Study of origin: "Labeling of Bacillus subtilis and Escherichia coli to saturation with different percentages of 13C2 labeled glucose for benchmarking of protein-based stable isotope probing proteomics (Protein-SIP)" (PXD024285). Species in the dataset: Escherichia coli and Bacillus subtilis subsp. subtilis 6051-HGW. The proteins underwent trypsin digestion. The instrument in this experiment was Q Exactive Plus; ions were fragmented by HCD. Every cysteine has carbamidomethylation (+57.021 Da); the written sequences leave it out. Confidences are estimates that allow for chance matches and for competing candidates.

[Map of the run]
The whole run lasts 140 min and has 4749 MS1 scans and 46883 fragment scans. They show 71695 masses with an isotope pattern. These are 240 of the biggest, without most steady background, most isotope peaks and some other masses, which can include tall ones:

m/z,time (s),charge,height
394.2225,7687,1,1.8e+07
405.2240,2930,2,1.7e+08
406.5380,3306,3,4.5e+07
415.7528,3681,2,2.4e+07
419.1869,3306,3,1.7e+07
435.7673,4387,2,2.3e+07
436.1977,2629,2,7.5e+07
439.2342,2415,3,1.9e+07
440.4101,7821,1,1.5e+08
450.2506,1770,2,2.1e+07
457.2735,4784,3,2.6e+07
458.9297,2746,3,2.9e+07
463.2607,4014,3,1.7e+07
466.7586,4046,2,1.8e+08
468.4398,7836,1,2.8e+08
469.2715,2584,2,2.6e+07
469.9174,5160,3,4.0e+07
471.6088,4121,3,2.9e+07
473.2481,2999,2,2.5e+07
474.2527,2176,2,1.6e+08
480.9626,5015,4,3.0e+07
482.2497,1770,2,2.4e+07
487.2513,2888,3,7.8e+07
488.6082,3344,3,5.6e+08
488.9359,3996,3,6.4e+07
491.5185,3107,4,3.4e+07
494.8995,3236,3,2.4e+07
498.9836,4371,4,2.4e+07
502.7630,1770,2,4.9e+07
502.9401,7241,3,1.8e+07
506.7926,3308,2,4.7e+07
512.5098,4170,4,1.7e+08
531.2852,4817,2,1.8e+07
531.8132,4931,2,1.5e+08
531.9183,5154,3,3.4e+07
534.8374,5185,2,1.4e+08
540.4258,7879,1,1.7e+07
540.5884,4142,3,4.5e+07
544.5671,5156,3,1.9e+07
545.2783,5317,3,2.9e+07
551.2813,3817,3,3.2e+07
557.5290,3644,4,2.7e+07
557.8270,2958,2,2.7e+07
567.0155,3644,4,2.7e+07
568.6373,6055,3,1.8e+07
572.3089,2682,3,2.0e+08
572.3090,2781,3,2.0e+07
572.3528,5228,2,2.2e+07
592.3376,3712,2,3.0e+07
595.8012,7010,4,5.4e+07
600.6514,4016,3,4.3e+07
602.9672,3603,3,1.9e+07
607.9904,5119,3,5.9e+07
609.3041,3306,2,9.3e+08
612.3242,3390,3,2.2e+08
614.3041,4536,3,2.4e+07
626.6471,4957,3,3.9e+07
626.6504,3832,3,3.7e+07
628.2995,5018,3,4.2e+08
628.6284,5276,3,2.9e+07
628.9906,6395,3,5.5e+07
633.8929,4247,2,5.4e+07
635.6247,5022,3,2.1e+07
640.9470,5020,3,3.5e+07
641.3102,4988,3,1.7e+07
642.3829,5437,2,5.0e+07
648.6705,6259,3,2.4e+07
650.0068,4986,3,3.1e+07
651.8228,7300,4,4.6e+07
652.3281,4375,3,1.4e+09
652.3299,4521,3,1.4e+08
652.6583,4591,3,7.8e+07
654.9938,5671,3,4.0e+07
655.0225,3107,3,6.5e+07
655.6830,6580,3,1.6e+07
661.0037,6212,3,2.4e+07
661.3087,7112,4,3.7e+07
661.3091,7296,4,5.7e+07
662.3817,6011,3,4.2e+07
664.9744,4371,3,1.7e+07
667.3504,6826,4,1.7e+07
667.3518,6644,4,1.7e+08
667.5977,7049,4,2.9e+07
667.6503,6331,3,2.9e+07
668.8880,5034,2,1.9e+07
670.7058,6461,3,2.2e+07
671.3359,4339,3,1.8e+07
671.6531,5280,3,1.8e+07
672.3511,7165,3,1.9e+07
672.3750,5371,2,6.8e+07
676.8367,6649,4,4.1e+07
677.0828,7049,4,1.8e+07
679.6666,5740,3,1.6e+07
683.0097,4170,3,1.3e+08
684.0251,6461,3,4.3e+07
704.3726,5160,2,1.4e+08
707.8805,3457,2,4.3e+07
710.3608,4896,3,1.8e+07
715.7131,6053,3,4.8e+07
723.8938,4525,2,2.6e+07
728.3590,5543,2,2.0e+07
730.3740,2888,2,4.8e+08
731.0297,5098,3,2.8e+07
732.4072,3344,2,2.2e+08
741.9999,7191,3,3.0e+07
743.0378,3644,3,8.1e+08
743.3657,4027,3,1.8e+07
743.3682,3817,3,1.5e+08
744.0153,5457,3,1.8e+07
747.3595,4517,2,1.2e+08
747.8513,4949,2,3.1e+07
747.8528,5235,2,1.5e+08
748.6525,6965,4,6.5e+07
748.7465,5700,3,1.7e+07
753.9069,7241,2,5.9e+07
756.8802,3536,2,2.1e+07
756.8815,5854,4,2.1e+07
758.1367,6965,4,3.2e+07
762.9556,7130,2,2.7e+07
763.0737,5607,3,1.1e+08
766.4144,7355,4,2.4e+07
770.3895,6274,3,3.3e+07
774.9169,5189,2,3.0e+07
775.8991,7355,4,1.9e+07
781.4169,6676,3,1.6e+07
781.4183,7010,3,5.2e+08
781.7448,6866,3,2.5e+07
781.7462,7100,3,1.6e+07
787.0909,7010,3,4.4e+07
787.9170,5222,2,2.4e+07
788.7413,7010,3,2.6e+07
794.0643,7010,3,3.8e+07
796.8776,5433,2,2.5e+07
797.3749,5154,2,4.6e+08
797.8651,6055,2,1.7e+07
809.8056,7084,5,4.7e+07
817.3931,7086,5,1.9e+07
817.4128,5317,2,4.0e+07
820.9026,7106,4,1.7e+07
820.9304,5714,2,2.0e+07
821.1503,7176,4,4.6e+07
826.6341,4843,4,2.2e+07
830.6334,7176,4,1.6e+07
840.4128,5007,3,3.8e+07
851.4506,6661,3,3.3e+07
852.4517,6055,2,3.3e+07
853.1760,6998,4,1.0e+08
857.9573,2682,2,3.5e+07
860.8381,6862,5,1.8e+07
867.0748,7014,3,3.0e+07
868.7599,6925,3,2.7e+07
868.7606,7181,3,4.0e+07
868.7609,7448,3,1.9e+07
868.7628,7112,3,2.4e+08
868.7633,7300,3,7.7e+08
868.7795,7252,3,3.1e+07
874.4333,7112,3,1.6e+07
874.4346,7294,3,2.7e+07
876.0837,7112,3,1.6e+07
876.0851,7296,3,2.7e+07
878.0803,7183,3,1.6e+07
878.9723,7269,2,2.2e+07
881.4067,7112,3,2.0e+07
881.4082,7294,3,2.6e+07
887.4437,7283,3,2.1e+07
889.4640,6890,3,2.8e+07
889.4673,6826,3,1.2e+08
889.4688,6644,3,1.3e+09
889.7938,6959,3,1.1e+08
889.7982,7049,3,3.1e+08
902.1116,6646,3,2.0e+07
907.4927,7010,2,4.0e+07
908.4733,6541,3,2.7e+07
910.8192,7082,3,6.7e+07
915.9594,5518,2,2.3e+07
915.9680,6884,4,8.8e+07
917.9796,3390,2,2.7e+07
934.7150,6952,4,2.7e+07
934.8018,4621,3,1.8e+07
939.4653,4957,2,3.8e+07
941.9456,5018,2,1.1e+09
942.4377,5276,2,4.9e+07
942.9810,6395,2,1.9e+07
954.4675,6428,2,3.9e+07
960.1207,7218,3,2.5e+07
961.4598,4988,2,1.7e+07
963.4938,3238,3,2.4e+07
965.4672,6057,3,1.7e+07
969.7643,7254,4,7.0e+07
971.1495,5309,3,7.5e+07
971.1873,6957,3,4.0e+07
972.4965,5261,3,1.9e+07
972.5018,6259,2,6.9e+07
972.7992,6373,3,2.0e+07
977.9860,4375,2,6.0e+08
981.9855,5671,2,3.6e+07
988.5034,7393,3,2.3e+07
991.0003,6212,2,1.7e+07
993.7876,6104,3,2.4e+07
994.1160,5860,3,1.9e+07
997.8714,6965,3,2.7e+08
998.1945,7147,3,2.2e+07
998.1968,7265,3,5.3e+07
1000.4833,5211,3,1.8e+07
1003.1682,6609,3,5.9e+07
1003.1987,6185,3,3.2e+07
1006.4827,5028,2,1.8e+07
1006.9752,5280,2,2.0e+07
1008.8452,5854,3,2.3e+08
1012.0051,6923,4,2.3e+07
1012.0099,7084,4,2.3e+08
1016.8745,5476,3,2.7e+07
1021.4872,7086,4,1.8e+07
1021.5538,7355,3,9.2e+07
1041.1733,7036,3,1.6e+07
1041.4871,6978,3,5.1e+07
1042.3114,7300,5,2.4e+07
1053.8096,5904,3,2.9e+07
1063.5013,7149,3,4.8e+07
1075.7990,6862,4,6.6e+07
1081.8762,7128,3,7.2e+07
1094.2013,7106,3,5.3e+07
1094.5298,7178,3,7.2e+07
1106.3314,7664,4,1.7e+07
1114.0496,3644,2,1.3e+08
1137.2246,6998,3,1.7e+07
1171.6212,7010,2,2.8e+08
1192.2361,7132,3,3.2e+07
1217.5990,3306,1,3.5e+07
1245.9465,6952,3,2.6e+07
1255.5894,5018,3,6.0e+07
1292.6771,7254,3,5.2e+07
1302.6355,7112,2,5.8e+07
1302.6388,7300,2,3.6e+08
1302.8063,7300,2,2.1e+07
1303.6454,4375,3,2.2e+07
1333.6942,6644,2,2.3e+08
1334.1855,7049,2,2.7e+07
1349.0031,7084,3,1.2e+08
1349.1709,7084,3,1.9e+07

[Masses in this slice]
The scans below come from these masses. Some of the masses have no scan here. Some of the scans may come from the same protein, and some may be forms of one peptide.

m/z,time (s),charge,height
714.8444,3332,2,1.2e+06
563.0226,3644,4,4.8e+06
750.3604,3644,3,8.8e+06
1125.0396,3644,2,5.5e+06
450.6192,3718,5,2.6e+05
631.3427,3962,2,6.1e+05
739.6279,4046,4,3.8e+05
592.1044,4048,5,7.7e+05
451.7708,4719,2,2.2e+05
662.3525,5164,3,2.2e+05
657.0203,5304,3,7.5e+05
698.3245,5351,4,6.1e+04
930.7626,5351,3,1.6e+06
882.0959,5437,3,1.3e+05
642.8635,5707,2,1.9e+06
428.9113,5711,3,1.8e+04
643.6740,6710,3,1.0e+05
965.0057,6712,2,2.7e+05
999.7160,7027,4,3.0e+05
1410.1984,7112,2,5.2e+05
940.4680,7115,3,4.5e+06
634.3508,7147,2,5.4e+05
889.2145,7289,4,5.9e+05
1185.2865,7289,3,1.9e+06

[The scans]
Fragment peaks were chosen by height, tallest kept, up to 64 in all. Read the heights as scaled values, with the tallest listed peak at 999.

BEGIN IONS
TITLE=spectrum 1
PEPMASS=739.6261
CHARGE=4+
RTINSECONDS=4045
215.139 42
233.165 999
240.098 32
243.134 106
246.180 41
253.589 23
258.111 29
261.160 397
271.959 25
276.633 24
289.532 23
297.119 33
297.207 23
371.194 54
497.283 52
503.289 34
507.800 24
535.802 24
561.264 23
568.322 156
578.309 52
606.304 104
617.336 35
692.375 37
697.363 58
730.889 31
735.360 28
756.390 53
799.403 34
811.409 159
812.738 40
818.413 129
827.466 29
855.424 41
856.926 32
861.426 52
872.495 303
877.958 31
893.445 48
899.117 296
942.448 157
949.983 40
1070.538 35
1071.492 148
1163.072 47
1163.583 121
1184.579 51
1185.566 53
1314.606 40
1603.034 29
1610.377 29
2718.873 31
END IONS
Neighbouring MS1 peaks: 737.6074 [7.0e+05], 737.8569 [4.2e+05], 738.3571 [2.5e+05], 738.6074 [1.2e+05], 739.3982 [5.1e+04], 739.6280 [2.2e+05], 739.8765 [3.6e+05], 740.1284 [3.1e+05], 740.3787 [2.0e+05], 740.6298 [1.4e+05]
Peptide matches:
1. FIIEQGQEIGKDGKVEIEMNEAGGHVK	99%
Source protein: Uncharacterized isomerase YfhB (yfhB, O31570)
Peak identities:
246.180 y2
497.283 y5
568.322 y6
697.363 y7
811.409 y8
942.448 y9
1071.492 y10
1184.579 y11
799.403 y15^2+
856.926 y16^2+
1070.538 y20^2+
1163.072 y22^2+
818.413 y23^3+
861.426 y24^3+
899.117 y25^3+
261.160 b2
503.289 b4
877.958 b16-NH3^2+
233.165 a2
735.360 precursor-NH3^4+
215.139 int IE-CO
240.098 int EQ-H2O
243.134 int IE
258.111 int EQ
371.194 int IEQ
1163.583 y22^2+ iso1

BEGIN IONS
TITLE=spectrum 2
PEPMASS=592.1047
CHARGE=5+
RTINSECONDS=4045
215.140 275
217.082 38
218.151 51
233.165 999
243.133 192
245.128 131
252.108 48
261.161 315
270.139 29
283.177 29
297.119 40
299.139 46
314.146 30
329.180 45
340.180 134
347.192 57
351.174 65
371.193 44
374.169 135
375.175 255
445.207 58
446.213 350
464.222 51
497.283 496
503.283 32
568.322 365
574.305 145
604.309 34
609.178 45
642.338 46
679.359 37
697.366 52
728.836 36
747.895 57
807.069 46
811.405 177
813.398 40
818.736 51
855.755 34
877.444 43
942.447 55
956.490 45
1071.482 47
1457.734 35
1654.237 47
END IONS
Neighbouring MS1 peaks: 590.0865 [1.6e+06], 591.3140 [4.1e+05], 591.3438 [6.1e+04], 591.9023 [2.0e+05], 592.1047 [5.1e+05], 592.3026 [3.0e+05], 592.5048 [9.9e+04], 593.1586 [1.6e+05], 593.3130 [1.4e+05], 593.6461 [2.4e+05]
Peptide matches:
1. FIIEQGQEIGKDGKVEIEMNEAGGHVK as its M+1 isotope	90%
Source protein: Uncharacterized isomerase YfhB (yfhB, O31570)
Peak identities:
497.283 y5
568.322 y6
697.366 y7
811.405 y8
942.447 y9
1071.482 y10
261.161 b2
503.283 b4
679.359 y7-H2O
340.180 y7-H2O^2+
877.444 b16-H2O^2+
233.165 a2
215.140 int IE-CO
243.133 int IE
252.108 int GGH
314.146 int QGQ
371.193 int IEQ

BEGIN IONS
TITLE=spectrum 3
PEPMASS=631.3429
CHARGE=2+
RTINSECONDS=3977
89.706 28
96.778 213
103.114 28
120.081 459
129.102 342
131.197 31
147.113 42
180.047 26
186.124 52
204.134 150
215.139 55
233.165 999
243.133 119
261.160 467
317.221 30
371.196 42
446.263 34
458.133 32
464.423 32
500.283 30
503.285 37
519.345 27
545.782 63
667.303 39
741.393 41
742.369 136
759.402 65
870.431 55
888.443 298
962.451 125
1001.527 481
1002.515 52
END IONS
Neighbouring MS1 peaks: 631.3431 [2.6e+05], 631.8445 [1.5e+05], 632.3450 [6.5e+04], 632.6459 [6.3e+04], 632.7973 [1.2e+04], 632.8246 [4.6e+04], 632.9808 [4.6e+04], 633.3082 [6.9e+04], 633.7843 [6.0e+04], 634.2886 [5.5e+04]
Peptide matches:
1. FIIEQGQEIGK	99%
Source protein: Uncharacterized isomerase YfhB (yfhB, O31570)
Peak identities:
147.113 y1
204.134 y2
317.221 y3
446.263 y4
759.402 y7
888.443 y8
1001.527 y9
261.160 b2
503.285 b4
129.102 y1-H2O
186.124 y2-H2O
741.393 y7-H2O
742.369 y7-NH3
371.196 y7-H2O^2+
870.431 y8-H2O
233.165 a2
215.139 int IE-CO
243.133 int IE
120.081 immonium F

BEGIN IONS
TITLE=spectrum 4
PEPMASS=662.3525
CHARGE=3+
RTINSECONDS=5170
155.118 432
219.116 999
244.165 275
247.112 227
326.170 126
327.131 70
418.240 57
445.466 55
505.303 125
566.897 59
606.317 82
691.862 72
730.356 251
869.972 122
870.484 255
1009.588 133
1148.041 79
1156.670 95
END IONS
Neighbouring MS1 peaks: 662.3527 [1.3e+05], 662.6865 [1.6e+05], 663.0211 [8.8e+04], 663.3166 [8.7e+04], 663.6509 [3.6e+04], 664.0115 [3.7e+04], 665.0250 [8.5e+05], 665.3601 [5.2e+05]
Peptide matches:
1. M(+15.99)VPDNKQFPEVLVDLPK	90%
Source protein: Uncharacterized isomerase YfhB (yfhB, O31570)
Peak identities:
244.165 y2
1009.588 y9
505.303 y9^2+
1156.670 y10
869.972 y15^2+
247.112 b2
219.116 a2
326.170 int PEV
327.131 int PDN
730.356 int PDNKQF

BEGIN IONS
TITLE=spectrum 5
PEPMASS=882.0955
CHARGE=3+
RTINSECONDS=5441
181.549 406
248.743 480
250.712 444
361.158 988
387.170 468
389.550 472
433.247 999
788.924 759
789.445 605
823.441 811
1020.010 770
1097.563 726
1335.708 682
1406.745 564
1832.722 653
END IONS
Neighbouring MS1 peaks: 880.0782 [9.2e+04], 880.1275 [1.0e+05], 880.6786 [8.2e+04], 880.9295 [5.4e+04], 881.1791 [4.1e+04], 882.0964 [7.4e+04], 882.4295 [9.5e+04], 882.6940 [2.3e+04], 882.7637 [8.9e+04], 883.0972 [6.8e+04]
Peptide matches:
1. EGTYSDTSNIGIAGLENVYEDKLR	60%
2. another sequence or form	40%
Source protein: Penicillin-binding protein 3 (pbpC, P42971), if the peptide is right
Peak identities:
823.441 y6
1335.708 y11
1406.745 y12
788.924 y14^2+
1097.563 y20^2+

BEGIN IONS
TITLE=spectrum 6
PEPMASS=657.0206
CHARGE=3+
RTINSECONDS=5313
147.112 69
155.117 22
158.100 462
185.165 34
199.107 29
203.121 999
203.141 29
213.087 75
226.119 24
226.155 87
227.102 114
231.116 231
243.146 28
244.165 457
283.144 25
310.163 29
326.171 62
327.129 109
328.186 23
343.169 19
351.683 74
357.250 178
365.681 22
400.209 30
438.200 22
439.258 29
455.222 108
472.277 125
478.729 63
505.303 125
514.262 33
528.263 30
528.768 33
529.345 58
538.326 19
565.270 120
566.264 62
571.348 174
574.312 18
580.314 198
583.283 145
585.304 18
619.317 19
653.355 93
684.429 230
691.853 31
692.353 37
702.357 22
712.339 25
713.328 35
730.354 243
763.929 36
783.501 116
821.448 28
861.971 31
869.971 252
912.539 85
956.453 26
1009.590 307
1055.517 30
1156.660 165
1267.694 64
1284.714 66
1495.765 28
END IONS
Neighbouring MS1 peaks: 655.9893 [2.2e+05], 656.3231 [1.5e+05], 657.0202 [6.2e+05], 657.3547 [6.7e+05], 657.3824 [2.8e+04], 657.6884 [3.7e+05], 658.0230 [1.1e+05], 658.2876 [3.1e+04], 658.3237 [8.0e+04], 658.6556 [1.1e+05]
Against scan 4, the neutral mass is about 16.00 Da lighter. The peaks in common include scan 4's y2, y9, y9^2+, y10 and y15^2+. Moved by the same mass: scan 4's b2 to 231.116.
Peptide matches:
1. MVPDNKQFPEVLVDLPK	99%
Source protein: Uncharacterized isomerase YfhB (yfhB, O31570)
Peak identities:
147.112 y1
244.165 y2
357.250 y3
472.277 y4
571.348 y5
684.429 y6
783.501 y7
912.539 y8
1009.590 y9
505.303 y9^2+
1156.660 y10
1284.714 y11
763.929 y13^2+
821.448 y14^2+
869.971 y15^2+
580.314 y15^3+
231.116 b2
343.169 b6^2+
226.155 y2-H2O
1267.694 y11-NH3
310.163 b3-H2O
203.121 a2
199.107 int PE-CO
213.087 int PD
227.102 int PE
243.146 int NK
326.171 int PEV
327.129 int PDN
328.186 int LVD
439.258 int PEVL
455.222 int PDNK
538.326 int PEVLV
583.283 int PDNKQ
653.355 int PEVLVD
730.354 int PDNKQF

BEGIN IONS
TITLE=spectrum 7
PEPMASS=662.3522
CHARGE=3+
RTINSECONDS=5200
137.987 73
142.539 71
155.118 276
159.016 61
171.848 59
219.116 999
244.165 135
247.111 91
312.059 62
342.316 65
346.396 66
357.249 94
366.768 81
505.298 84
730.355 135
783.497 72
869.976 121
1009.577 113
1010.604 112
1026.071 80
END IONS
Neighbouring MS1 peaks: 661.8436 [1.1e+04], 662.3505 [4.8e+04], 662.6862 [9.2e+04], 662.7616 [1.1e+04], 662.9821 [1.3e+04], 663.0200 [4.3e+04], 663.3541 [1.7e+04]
The same precursor as scan 4 and at about the same time. Shared peaks include scan 4's b2, y2, y9^2+ and y15^2+.
Peptide matches:
1. M(+15.99)VPDNKQFPEVLVDLPK	90%
Source protein: Uncharacterized isomerase YfhB (yfhB, O31570)
Peak identities:
244.165 y2
357.249 y3
783.497 y7
505.298 y9^2+
869.976 y15^2+
247.111 b2
219.116 a2
730.355 int PDNKQF

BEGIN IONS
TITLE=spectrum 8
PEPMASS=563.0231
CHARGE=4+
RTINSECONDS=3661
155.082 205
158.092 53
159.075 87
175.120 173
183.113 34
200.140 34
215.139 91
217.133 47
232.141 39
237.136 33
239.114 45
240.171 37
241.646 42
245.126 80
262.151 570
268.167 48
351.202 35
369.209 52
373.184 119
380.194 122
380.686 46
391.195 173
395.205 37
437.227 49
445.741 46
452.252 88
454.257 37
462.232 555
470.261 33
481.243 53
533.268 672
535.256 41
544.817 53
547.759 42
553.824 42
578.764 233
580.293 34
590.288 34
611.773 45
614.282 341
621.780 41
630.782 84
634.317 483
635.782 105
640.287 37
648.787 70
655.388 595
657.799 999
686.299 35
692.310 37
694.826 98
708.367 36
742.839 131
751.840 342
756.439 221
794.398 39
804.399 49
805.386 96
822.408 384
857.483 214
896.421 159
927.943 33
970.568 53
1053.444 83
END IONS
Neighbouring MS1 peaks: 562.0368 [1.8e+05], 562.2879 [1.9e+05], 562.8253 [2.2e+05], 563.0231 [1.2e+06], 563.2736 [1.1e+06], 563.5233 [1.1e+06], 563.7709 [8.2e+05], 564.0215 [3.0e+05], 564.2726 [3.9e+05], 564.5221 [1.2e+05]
Peptide matches:
1. ASVHPFTFETVHPDSDLHGR	90%
Source protein: Uncharacterized isomerase YfhB (yfhB, O31570)
Peak identities:
175.120 y1
232.141 y2
241.646 y4^2+
896.421 y8
927.943 y16^2+
159.075 b2
395.205 b4
158.092 y1-NH3
Likely interfering peptide: GPLTTPVGGGIR/2 at m/z 562.82, with b2 155.082, b3 268.167, b5 470.261, y7 655.388, y8 756.439, y9 857.483, y10 970.568

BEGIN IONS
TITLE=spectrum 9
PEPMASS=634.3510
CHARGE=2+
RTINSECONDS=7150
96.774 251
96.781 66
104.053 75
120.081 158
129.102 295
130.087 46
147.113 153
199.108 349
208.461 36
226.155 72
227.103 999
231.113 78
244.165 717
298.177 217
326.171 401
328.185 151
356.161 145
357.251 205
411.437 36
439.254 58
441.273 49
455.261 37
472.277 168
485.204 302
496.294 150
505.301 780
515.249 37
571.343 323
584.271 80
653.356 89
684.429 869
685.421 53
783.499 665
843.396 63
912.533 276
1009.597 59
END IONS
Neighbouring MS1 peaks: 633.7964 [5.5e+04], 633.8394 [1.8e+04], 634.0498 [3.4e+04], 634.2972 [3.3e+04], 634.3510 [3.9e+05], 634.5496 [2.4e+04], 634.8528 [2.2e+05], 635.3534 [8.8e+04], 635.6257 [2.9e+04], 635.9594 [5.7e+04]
Relative to scan 6, the neutral mass is about 701.35 Da lighter. Shared peaks include that scan's y3, y4, y5, y6, y7, y8, y9 and y9^2+.
Peptide matches:
1. (-17.03)-QFPEVLVDLPK	99%
Source protein: Uncharacterized isomerase YfhB (yfhB, O31570)
Peak identities:
147.113 y1
244.165 y2
357.251 y3
472.277 y4
571.343 y5
684.429 y6
783.499 y7
912.533 y8
1009.597 y9
505.301 y9^2+
356.161 b3
485.204 b4
584.271 b5
129.102 y1-H2O
130.087 y1-NH3
226.155 y2-H2O
496.294 y9-H2O^2+
231.113 a2
199.108 int PE-CO
227.103 int PE
326.171 int PEV
328.185 int LVD
439.254 int PEVL
441.273 int EVLV
653.356 int PEVLVD
120.081 immonium F

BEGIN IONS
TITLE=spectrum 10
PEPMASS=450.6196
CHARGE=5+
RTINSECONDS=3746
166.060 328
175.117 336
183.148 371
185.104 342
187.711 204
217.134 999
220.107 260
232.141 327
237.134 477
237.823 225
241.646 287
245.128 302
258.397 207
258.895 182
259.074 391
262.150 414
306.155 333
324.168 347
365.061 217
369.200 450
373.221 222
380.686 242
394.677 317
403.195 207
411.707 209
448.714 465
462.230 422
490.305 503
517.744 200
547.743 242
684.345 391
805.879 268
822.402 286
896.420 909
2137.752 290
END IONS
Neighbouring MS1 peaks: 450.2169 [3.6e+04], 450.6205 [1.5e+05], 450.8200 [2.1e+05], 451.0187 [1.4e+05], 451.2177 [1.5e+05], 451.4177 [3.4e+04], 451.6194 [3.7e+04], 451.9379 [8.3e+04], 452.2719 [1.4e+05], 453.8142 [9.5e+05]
Same neutral mass as scan 8, at another charge. Recurring here: scan 8's y1, y2, y4^2+ and y8.
Peptide matches:
1. ASVHPFTFETVHPDSDLHGR	90%
Source protein: Uncharacterized isomerase YfhB (yfhB, O31570)
Peak identities:
175.117 y1
232.141 y2
369.200 y3
185.104 y3^2+
241.646 y4^2+
684.345 y6
896.420 y8
448.714 y8^2+
805.879 y14^2+
306.155 int SVH-H2O
324.168 int SVH

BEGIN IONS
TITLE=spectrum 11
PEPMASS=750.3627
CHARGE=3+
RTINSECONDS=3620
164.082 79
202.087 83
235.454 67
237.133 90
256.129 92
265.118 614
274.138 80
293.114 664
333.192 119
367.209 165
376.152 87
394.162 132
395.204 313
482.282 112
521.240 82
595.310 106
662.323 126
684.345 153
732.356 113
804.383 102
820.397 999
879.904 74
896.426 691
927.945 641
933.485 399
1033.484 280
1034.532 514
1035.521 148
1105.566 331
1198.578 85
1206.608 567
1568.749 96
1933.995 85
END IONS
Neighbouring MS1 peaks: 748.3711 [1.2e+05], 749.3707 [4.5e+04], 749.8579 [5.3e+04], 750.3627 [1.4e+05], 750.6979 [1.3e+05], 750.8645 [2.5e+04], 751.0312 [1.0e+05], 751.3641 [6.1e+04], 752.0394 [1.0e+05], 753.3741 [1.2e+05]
The same neutral mass as scan 8, at another charge. Shared peaks include scan 8's b4, y8 and y16^2+.
Peptide matches:
1. ASVHPFTFETVHPDSDLHGR	90%
Source protein: Uncharacterized isomerase YfhB (yfhB, O31570)
Peak identities:
482.282 y4
684.345 y6
896.426 y8
1033.484 y9
927.945 y16^2+
395.204 b4
367.209 a4
Likely interfering peptide: YETATLASNSQWK/2 at m/z 749.86, with b2 293.114, y2 333.192, b3 394.162, y5 662.323, y7 820.397, y8 933.485, y9 1034.532, y10 1105.566, y11 1206.608

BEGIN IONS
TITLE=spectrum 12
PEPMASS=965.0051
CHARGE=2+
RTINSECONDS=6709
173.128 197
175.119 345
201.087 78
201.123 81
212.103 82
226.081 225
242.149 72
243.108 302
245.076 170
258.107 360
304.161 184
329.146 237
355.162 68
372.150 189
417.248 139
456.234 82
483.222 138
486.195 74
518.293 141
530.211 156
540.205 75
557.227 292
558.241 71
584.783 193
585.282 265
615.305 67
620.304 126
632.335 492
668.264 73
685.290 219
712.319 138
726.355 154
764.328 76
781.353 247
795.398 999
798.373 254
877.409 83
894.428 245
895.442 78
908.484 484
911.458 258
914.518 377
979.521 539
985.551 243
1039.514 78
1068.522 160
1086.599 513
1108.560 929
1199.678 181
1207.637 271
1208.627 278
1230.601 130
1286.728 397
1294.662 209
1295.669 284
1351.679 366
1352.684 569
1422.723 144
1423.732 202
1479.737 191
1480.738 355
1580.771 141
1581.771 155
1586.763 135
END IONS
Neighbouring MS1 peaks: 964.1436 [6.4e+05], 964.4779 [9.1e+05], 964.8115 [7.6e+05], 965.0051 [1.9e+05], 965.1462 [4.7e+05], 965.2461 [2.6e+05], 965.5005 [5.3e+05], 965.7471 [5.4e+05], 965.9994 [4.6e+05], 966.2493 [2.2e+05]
Peptide matches:
1. DGLDELSITAPTDVIELK	90%
Source protein: Anthranilate phosphoribosyltransferase (trpD, P03947)
Peak identities:
914.518 y8
985.551 y9
1086.599 y10
1199.678 y11
1286.728 y12
530.211 b5
712.319 b7-H2O
Likely interfering peptide: NQENAQLIQEAATGAGSVEAIYNTLER/3 at m/z 964.14, with y1 175.119, b2 243.108, y2 304.161, b3 372.150, y3 417.248, b4 486.195, y4 518.293, b5 557.227, y5 632.335, b6 685.290, y6 795.398, b7 798.373, y7 908.484, b8 911.458, y8 979.521, b9 1039.514, y9 1108.560, y11 1294.662, y12 1351.679, y13 1422.723, y14 1479.737

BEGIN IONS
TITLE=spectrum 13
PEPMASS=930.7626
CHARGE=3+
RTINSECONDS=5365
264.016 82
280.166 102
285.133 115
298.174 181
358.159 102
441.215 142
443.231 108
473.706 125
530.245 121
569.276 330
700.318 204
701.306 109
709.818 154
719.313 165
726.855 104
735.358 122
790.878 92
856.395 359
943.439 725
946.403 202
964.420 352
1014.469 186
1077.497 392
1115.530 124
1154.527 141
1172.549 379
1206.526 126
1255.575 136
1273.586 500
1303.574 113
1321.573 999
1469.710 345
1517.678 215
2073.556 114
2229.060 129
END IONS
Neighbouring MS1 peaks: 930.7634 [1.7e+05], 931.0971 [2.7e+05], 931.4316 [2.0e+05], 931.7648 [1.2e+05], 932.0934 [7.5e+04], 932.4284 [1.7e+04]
Peptide matches:
1. HFSSPYSGTIEDPVTGTASGVMGAYMK	99%
Source protein: Uncharacterized isomerase YfhB (yfhB, O31570)
Peak identities:
441.215 y3
569.276 y5
700.318 y6
856.395 y8
943.439 y9
1014.469 y10
1115.530 y11
1172.549 y12
1273.586 y13
1469.710 y15
735.358 y15^2+
285.133 b2
719.313 b6
964.420 b9
1077.497 b10
1206.526 b11
1321.573 b12
709.818 b13^2+
1517.678 b14
1154.527 y12-H2O
1255.575 y13-H2O
726.855 y15-NH3^2+
701.306 b6-H2O
946.403 b9-H2O
473.706 b9-H2O^2+
530.245 b10-H2O^2+
1303.574 b12-H2O
280.166 int PVT-H2O
298.174 int PVT
358.159 int IED

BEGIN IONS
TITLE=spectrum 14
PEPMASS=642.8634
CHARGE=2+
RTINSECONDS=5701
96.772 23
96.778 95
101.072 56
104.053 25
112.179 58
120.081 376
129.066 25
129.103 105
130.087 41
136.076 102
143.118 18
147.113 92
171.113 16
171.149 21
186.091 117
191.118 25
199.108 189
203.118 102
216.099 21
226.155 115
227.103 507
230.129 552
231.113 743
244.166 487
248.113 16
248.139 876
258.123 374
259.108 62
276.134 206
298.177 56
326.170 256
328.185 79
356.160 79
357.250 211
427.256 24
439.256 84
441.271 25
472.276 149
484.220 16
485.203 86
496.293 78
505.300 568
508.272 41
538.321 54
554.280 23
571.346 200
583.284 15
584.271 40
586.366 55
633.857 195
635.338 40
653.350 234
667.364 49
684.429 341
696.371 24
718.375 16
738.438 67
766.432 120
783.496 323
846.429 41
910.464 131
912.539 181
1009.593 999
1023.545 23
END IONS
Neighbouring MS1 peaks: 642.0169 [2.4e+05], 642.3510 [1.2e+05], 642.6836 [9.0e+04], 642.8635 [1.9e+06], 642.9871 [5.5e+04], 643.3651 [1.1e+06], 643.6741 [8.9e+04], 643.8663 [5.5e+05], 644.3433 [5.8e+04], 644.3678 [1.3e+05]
Relative to scan 9, the neutral mass is about 17.02 Da heavier. The peaks in common include that scan's y3, y4, y5, y6, y7, y8, y9 and y9^2+.
Peptide matches:
1. QFPEVLVDLPK	99%
Source protein: Uncharacterized isomerase YfhB (yfhB, O31570)
Peak identities:
147.113 y1
244.166 y2
357.250 y3
472.276 y4
571.346 y5
684.429 y6
783.496 y7
912.539 y8
1009.593 y9
505.300 y9^2+
276.134 b2
129.103 y1-H2O
130.087 y1-NH3
226.155 y2-H2O
496.293 y9-H2O^2+
258.123 b2-H2O
259.108 b2-NH3
356.160 b3-NH3
484.220 b4-H2O
485.203 b4-NH3
583.284 b5-H2O
584.271 b5-NH3
696.371 b6-H2O
910.464 b8-H2O
1023.545 b9-H2O
101.072 a1
248.139 a2
633.857 precursor-H2O^2+
199.108 int PE-CO
227.103 int PE
326.170 int PEV
328.185 int LVD
427.256 int VLVD
439.256 int PEVL
441.271 int EVLV
538.321 int PEVLV
653.350 int PEVLVD
120.081 immonium F

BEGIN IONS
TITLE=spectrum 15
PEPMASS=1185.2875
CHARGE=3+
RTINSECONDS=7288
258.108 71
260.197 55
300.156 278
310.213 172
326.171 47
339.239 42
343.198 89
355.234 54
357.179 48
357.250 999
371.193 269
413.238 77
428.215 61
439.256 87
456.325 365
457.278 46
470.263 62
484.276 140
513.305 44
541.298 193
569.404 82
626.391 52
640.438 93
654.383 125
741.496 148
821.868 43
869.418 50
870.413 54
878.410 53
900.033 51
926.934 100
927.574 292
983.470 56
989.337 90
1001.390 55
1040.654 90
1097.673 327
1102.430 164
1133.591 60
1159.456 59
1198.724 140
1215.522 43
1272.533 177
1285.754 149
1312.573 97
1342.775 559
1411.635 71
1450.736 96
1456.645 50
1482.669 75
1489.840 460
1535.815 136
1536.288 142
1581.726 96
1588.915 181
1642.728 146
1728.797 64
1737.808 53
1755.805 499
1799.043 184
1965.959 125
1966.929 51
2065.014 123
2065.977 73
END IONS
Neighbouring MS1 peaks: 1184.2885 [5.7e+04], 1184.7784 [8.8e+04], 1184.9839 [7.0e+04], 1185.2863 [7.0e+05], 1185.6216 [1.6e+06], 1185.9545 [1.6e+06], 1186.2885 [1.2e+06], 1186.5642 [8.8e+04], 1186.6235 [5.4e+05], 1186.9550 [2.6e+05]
Peptide matches:
1. LADALGITDEDFHEDLPIVFGSTGIWTAIVPLK	99%
Source protein: Uncharacterized isomerase YfhB (yfhB, O31570)
Peak identities:
260.197 y2
357.250 y3
456.325 y4
569.404 y5
640.438 y6
741.496 y7
927.574 y8
1040.654 y9
1097.673 y10
1198.724 y11
1285.754 y12
1342.775 y13
1489.840 y14
1588.915 y15
1799.043 y17
900.033 y17^2+
1450.736 y26^2+
300.156 b3
371.193 b4
484.276 b5
541.298 b6
654.383 b7
1642.728 b15
821.868 b15^2+
1755.805 b16
878.410 b16^2+
926.934 b17^2+
1965.959 b18
983.470 b18^2+
2065.014 b19
339.239 y3-H2O
1737.808 b16-H2O
343.198 a4
513.305 a6
626.391 a7
258.108 int ADA
310.213 int PIV
326.171 int DLP
355.234 int ALGI
357.179 int DALG
439.256 int DLPI
457.278 int PIVF

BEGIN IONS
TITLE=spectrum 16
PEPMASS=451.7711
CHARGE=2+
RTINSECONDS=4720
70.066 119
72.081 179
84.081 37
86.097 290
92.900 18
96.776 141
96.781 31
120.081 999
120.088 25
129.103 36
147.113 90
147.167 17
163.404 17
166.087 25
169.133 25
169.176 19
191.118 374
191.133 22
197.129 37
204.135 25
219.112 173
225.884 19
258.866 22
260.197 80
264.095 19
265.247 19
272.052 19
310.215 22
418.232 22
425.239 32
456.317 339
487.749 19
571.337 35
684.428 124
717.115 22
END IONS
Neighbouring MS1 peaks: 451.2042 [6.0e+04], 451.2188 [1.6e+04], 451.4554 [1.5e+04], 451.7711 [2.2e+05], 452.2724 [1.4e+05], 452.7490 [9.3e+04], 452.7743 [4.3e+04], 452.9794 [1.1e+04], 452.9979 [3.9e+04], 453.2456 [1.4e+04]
Peptide matches:
1. FALDPVLK	99%
Source protein: Menaquinol:cytochrome c reductase iron-sulfur subunit (qcrA, P46911)
Peak identities:
147.113 y1
260.197 y2
456.317 y4
571.337 y5
684.428 y6
219.112 b2
129.103 y1-H2O
191.118 a2
169.133 int PV-CO
197.129 int PV
425.239 int LDPV
70.066 immonium P
72.081 immonium V
84.081 immonium K-NH3
86.097 immonium L/I
120.081 immonium F

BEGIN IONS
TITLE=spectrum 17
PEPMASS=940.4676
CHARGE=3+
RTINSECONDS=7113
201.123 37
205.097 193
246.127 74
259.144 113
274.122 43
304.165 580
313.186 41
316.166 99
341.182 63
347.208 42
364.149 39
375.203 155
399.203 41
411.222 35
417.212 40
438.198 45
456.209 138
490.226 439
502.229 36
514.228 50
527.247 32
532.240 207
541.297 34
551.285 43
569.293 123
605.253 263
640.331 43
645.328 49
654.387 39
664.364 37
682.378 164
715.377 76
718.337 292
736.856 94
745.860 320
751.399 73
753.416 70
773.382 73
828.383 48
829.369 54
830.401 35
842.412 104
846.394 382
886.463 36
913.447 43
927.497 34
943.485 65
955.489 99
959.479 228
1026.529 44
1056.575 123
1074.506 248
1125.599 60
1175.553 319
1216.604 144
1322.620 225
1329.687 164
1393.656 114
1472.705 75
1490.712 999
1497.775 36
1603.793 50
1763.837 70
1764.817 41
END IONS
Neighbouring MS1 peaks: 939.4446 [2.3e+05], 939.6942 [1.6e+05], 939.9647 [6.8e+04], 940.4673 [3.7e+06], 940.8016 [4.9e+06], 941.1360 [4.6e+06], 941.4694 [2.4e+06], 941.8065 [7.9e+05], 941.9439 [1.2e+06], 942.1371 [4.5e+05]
Peptide matches:
1. GFVAPSGVDLICIPAFTDIQIDGEER	99%
Source protein: Stage V sporulation protein S (spoVS, P45693)
Peak identities:
490.226 y4
605.253 y5
718.337 y6
846.394 y7
959.479 y8
1074.506 y9
1175.553 y10
1322.620 y11
1393.656 y12
1490.712 y13
745.860 y13^2+
1603.793 y14
1763.837 y15
205.097 b2
304.165 b3
375.203 b4
715.377 b8
830.401 b9
943.485 b10
1056.575 b11
1216.604 b12
1329.687 b13
1497.775 b15
828.383 y7-H2O
829.369 y7-NH3
1472.705 y13-H2O
736.856 y13-H2O^2+
347.208 a4
246.127 int IC-CO
274.122 int IC
316.166 int PAF
341.182 int PSGV
364.149 int FTD
417.212 int PAFT
456.209 int PSGVD
532.240 int PAFTD
569.293 int PSGVDL
645.328 int PAFTDI

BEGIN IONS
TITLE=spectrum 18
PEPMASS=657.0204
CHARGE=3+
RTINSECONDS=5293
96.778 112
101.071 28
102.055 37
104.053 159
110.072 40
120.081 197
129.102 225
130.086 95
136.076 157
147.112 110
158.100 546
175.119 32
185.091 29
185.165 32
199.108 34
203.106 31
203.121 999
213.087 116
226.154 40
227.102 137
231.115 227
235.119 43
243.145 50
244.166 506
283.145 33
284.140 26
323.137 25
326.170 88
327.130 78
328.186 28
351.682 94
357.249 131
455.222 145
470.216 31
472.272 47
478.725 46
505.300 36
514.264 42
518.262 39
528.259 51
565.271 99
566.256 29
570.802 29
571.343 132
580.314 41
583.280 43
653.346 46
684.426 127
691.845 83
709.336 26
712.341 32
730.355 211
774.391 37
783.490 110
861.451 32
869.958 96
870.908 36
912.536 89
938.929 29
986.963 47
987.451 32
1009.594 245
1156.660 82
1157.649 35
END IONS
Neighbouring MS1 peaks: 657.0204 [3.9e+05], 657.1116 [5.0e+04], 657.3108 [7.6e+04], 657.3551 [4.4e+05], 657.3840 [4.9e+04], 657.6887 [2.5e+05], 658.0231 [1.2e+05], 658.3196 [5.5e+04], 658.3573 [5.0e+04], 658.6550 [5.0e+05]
The same precursor as scan 6 and at about the same time. Shared peaks include that scan's y6, y7, y8, y9, y9^2+, y10, y15^2+ and y15^3+.
Peptide matches:
1. MVPDNKQFPEVLVDLPK	99%
Source protein: Uncharacterized isomerase YfhB (yfhB, O31570)
Peak identities:
147.112 y1
244.166 y2
357.249 y3
472.272 y4
571.343 y5
684.426 y6
783.490 y7
912.536 y8
1009.594 y9
505.300 y9^2+
1156.660 y10
869.958 y15^2+
580.314 y15^3+
231.115 b2
129.102 y1-H2O
130.086 y1-NH3
226.154 y2-H2O
861.451 y15-NH3^2+
203.121 a2
185.091 int PD-CO
199.108 int PE-CO
213.087 int PD
227.102 int PE
243.145 int NK
326.170 int PEV
327.130 int PDN
328.186 int LVD
455.222 int PDNK
583.280 int PDNKQ
653.346 int PEVLVD
730.355 int PDNKQF
101.071 immonium Q
102.055 immonium E
104.053 immonium M
120.081 immonium F

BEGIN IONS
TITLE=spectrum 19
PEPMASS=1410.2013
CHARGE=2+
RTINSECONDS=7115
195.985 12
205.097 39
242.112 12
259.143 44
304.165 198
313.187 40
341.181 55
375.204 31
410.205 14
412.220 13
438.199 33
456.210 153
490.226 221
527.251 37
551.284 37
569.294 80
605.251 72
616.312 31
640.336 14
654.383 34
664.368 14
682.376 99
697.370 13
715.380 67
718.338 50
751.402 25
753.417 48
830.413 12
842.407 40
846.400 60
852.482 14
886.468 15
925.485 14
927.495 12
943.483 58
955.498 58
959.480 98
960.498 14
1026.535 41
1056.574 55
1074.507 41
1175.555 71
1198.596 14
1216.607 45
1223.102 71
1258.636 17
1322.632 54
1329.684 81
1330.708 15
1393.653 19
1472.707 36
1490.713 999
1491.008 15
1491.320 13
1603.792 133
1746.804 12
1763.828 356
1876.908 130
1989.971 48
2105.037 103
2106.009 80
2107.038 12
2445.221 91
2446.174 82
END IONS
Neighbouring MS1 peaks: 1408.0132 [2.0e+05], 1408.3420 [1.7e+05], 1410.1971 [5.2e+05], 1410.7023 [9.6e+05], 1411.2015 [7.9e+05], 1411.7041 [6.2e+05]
Same neutral mass as scan 17, at another charge and at about the same time. Recurring here: scan 17's y8, y9, y10, y11, y12, y13, y14 and y15.
Peptide matches:
1. GFVAPSGVDLICIPAFTDIQIDGEER	99%
Source protein: Stage V sporulation protein S (spoVS, P45693)
Peak identities:
490.226 y4
605.251 y5
718.338 y6
846.400 y7
959.480 y8
1074.507 y9
1175.555 y10
1322.632 y11
1393.653 y12
1490.713 y13
1603.792 y14
1763.828 y15
1876.908 y16
1989.971 y17
2105.037 y18
2445.221 y22
1223.102 y22^2+
1258.636 y23^2+
205.097 b2
304.165 b3
375.204 b4
616.312 b7
715.380 b8
830.413 b9
943.483 b10
1056.574 b11
1216.607 b12
1329.684 b13
1472.707 y13-H2O
1746.804 y15-NH3
697.370 b8-H2O
925.485 b10-H2O
1198.596 b12-H2O
242.112 int PSG
341.181 int PSGV
456.210 int PSGVD
569.294 int PSGVDL

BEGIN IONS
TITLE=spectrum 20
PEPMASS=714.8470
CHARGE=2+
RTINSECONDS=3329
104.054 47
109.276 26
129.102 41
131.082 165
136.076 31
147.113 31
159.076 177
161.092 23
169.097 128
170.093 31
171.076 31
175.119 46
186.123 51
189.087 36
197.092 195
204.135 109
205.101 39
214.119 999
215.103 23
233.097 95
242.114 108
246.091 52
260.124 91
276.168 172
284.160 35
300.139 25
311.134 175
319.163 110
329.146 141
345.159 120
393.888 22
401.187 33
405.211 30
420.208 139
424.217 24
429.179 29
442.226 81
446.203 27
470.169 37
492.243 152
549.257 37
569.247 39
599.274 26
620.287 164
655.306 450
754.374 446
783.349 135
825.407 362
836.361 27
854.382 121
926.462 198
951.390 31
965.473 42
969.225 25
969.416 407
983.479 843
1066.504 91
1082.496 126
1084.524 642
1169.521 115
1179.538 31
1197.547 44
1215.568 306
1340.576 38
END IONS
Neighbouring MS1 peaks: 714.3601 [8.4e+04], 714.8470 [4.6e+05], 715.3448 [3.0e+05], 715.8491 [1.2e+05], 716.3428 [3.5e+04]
Peptide matches:
1. VNMTGTAVYSETR	90%
Source protein: Uncharacterized isomerase YfhB (yfhB, O31570)
Peak identities:
175.119 y1
276.168 y2
405.211 y3
492.243 y4
655.306 y5
754.374 y6
825.407 y7
926.462 y8
983.479 y9
1084.524 y10
1215.568 y11
214.119 b2
345.159 b3
446.203 b4
965.473 y9-H2O
1066.504 y10-H2O
1197.547 y11-H2O
197.092 b2-NH3
429.179 b4-NH3
186.123 a2
131.082 int TG-CO
159.076 int TG
205.101 int MT-CO
233.097 int MT
242.114 int TGT-H2O
246.091 int NM
260.124 int TGT
104.054 immonium M
136.076 immonium Y

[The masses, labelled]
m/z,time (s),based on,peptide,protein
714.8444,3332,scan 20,VNMTGTAVYSETR,yfhB
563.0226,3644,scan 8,ASVHPFTFETVHPDSDLHGR,yfhB
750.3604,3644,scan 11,ASVHPFTFETVHPDSDLHGR,yfhB
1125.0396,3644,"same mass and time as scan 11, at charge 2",ASVHPFTFETVHPDSDLHGR,yfhB
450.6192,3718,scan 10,ASVHPFTFETVHPDSDLHGR,yfhB
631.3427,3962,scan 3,FIIEQGQEIGK,yfhB
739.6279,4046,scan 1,FIIEQGQEIGKDGKVEIEMNEAGGHVK,yfhB
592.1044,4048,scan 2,FIIEQGQEIGKDGKVEIEMNEAGGHVK as its M+1 isotope,yfhB
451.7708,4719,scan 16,FALDPVLK,qcrA
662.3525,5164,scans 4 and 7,M(+15.99)VPDNKQFPEVLVDLPK,yfhB
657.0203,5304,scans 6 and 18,MVPDNKQFPEVLVDLPK,yfhB
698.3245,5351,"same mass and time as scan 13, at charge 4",HFSSPYSGTIEDPVTGTASGVMGAYMK,yfhB
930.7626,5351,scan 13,HFSSPYSGTIEDPVTGTASGVMGAYMK,yfhB
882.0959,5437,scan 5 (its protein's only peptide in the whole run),EGTYSDTSNIGIAGLENVYEDKLR (uncertain),"pbpC, if the peptide is right (rests on one peptide)"
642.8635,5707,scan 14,QFPEVLVDLPK,yfhB
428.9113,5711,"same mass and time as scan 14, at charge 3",QFPEVLVDLPK,yfhB
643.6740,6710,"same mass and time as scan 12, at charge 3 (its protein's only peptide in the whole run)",DGLDELSITAPTDVIELK,trpD (rests on one peptide)
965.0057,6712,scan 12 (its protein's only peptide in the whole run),DGLDELSITAPTDVIELK,trpD (rests on one peptide)
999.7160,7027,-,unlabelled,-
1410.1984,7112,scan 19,GFVAPSGVDLICIPAFTDIQIDGEER,spoVS
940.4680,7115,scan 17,GFVAPSGVDLICIPAFTDIQIDGEER,spoVS
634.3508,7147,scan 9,(-17.03)-QFPEVLVDLPK,yfhB
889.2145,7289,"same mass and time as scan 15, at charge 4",LADALGITDEDFHEDLPIVFGSTGIWTAIVPLK,yfhB
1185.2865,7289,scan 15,LADALGITDEDFHEDLPIVFGSTGIWTAIVPLK,yfhB

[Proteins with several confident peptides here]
- Scans 1, 2, 3, 4, 6, 7, 8, 9, 10, 11, 13, 14, 15, 18 and 20: 8 peptides of Uncharacterized isomerase YfhB (yfhB, O31570). These scans cover residues 137-169, 177-240 and 250-289 of its 293 residues.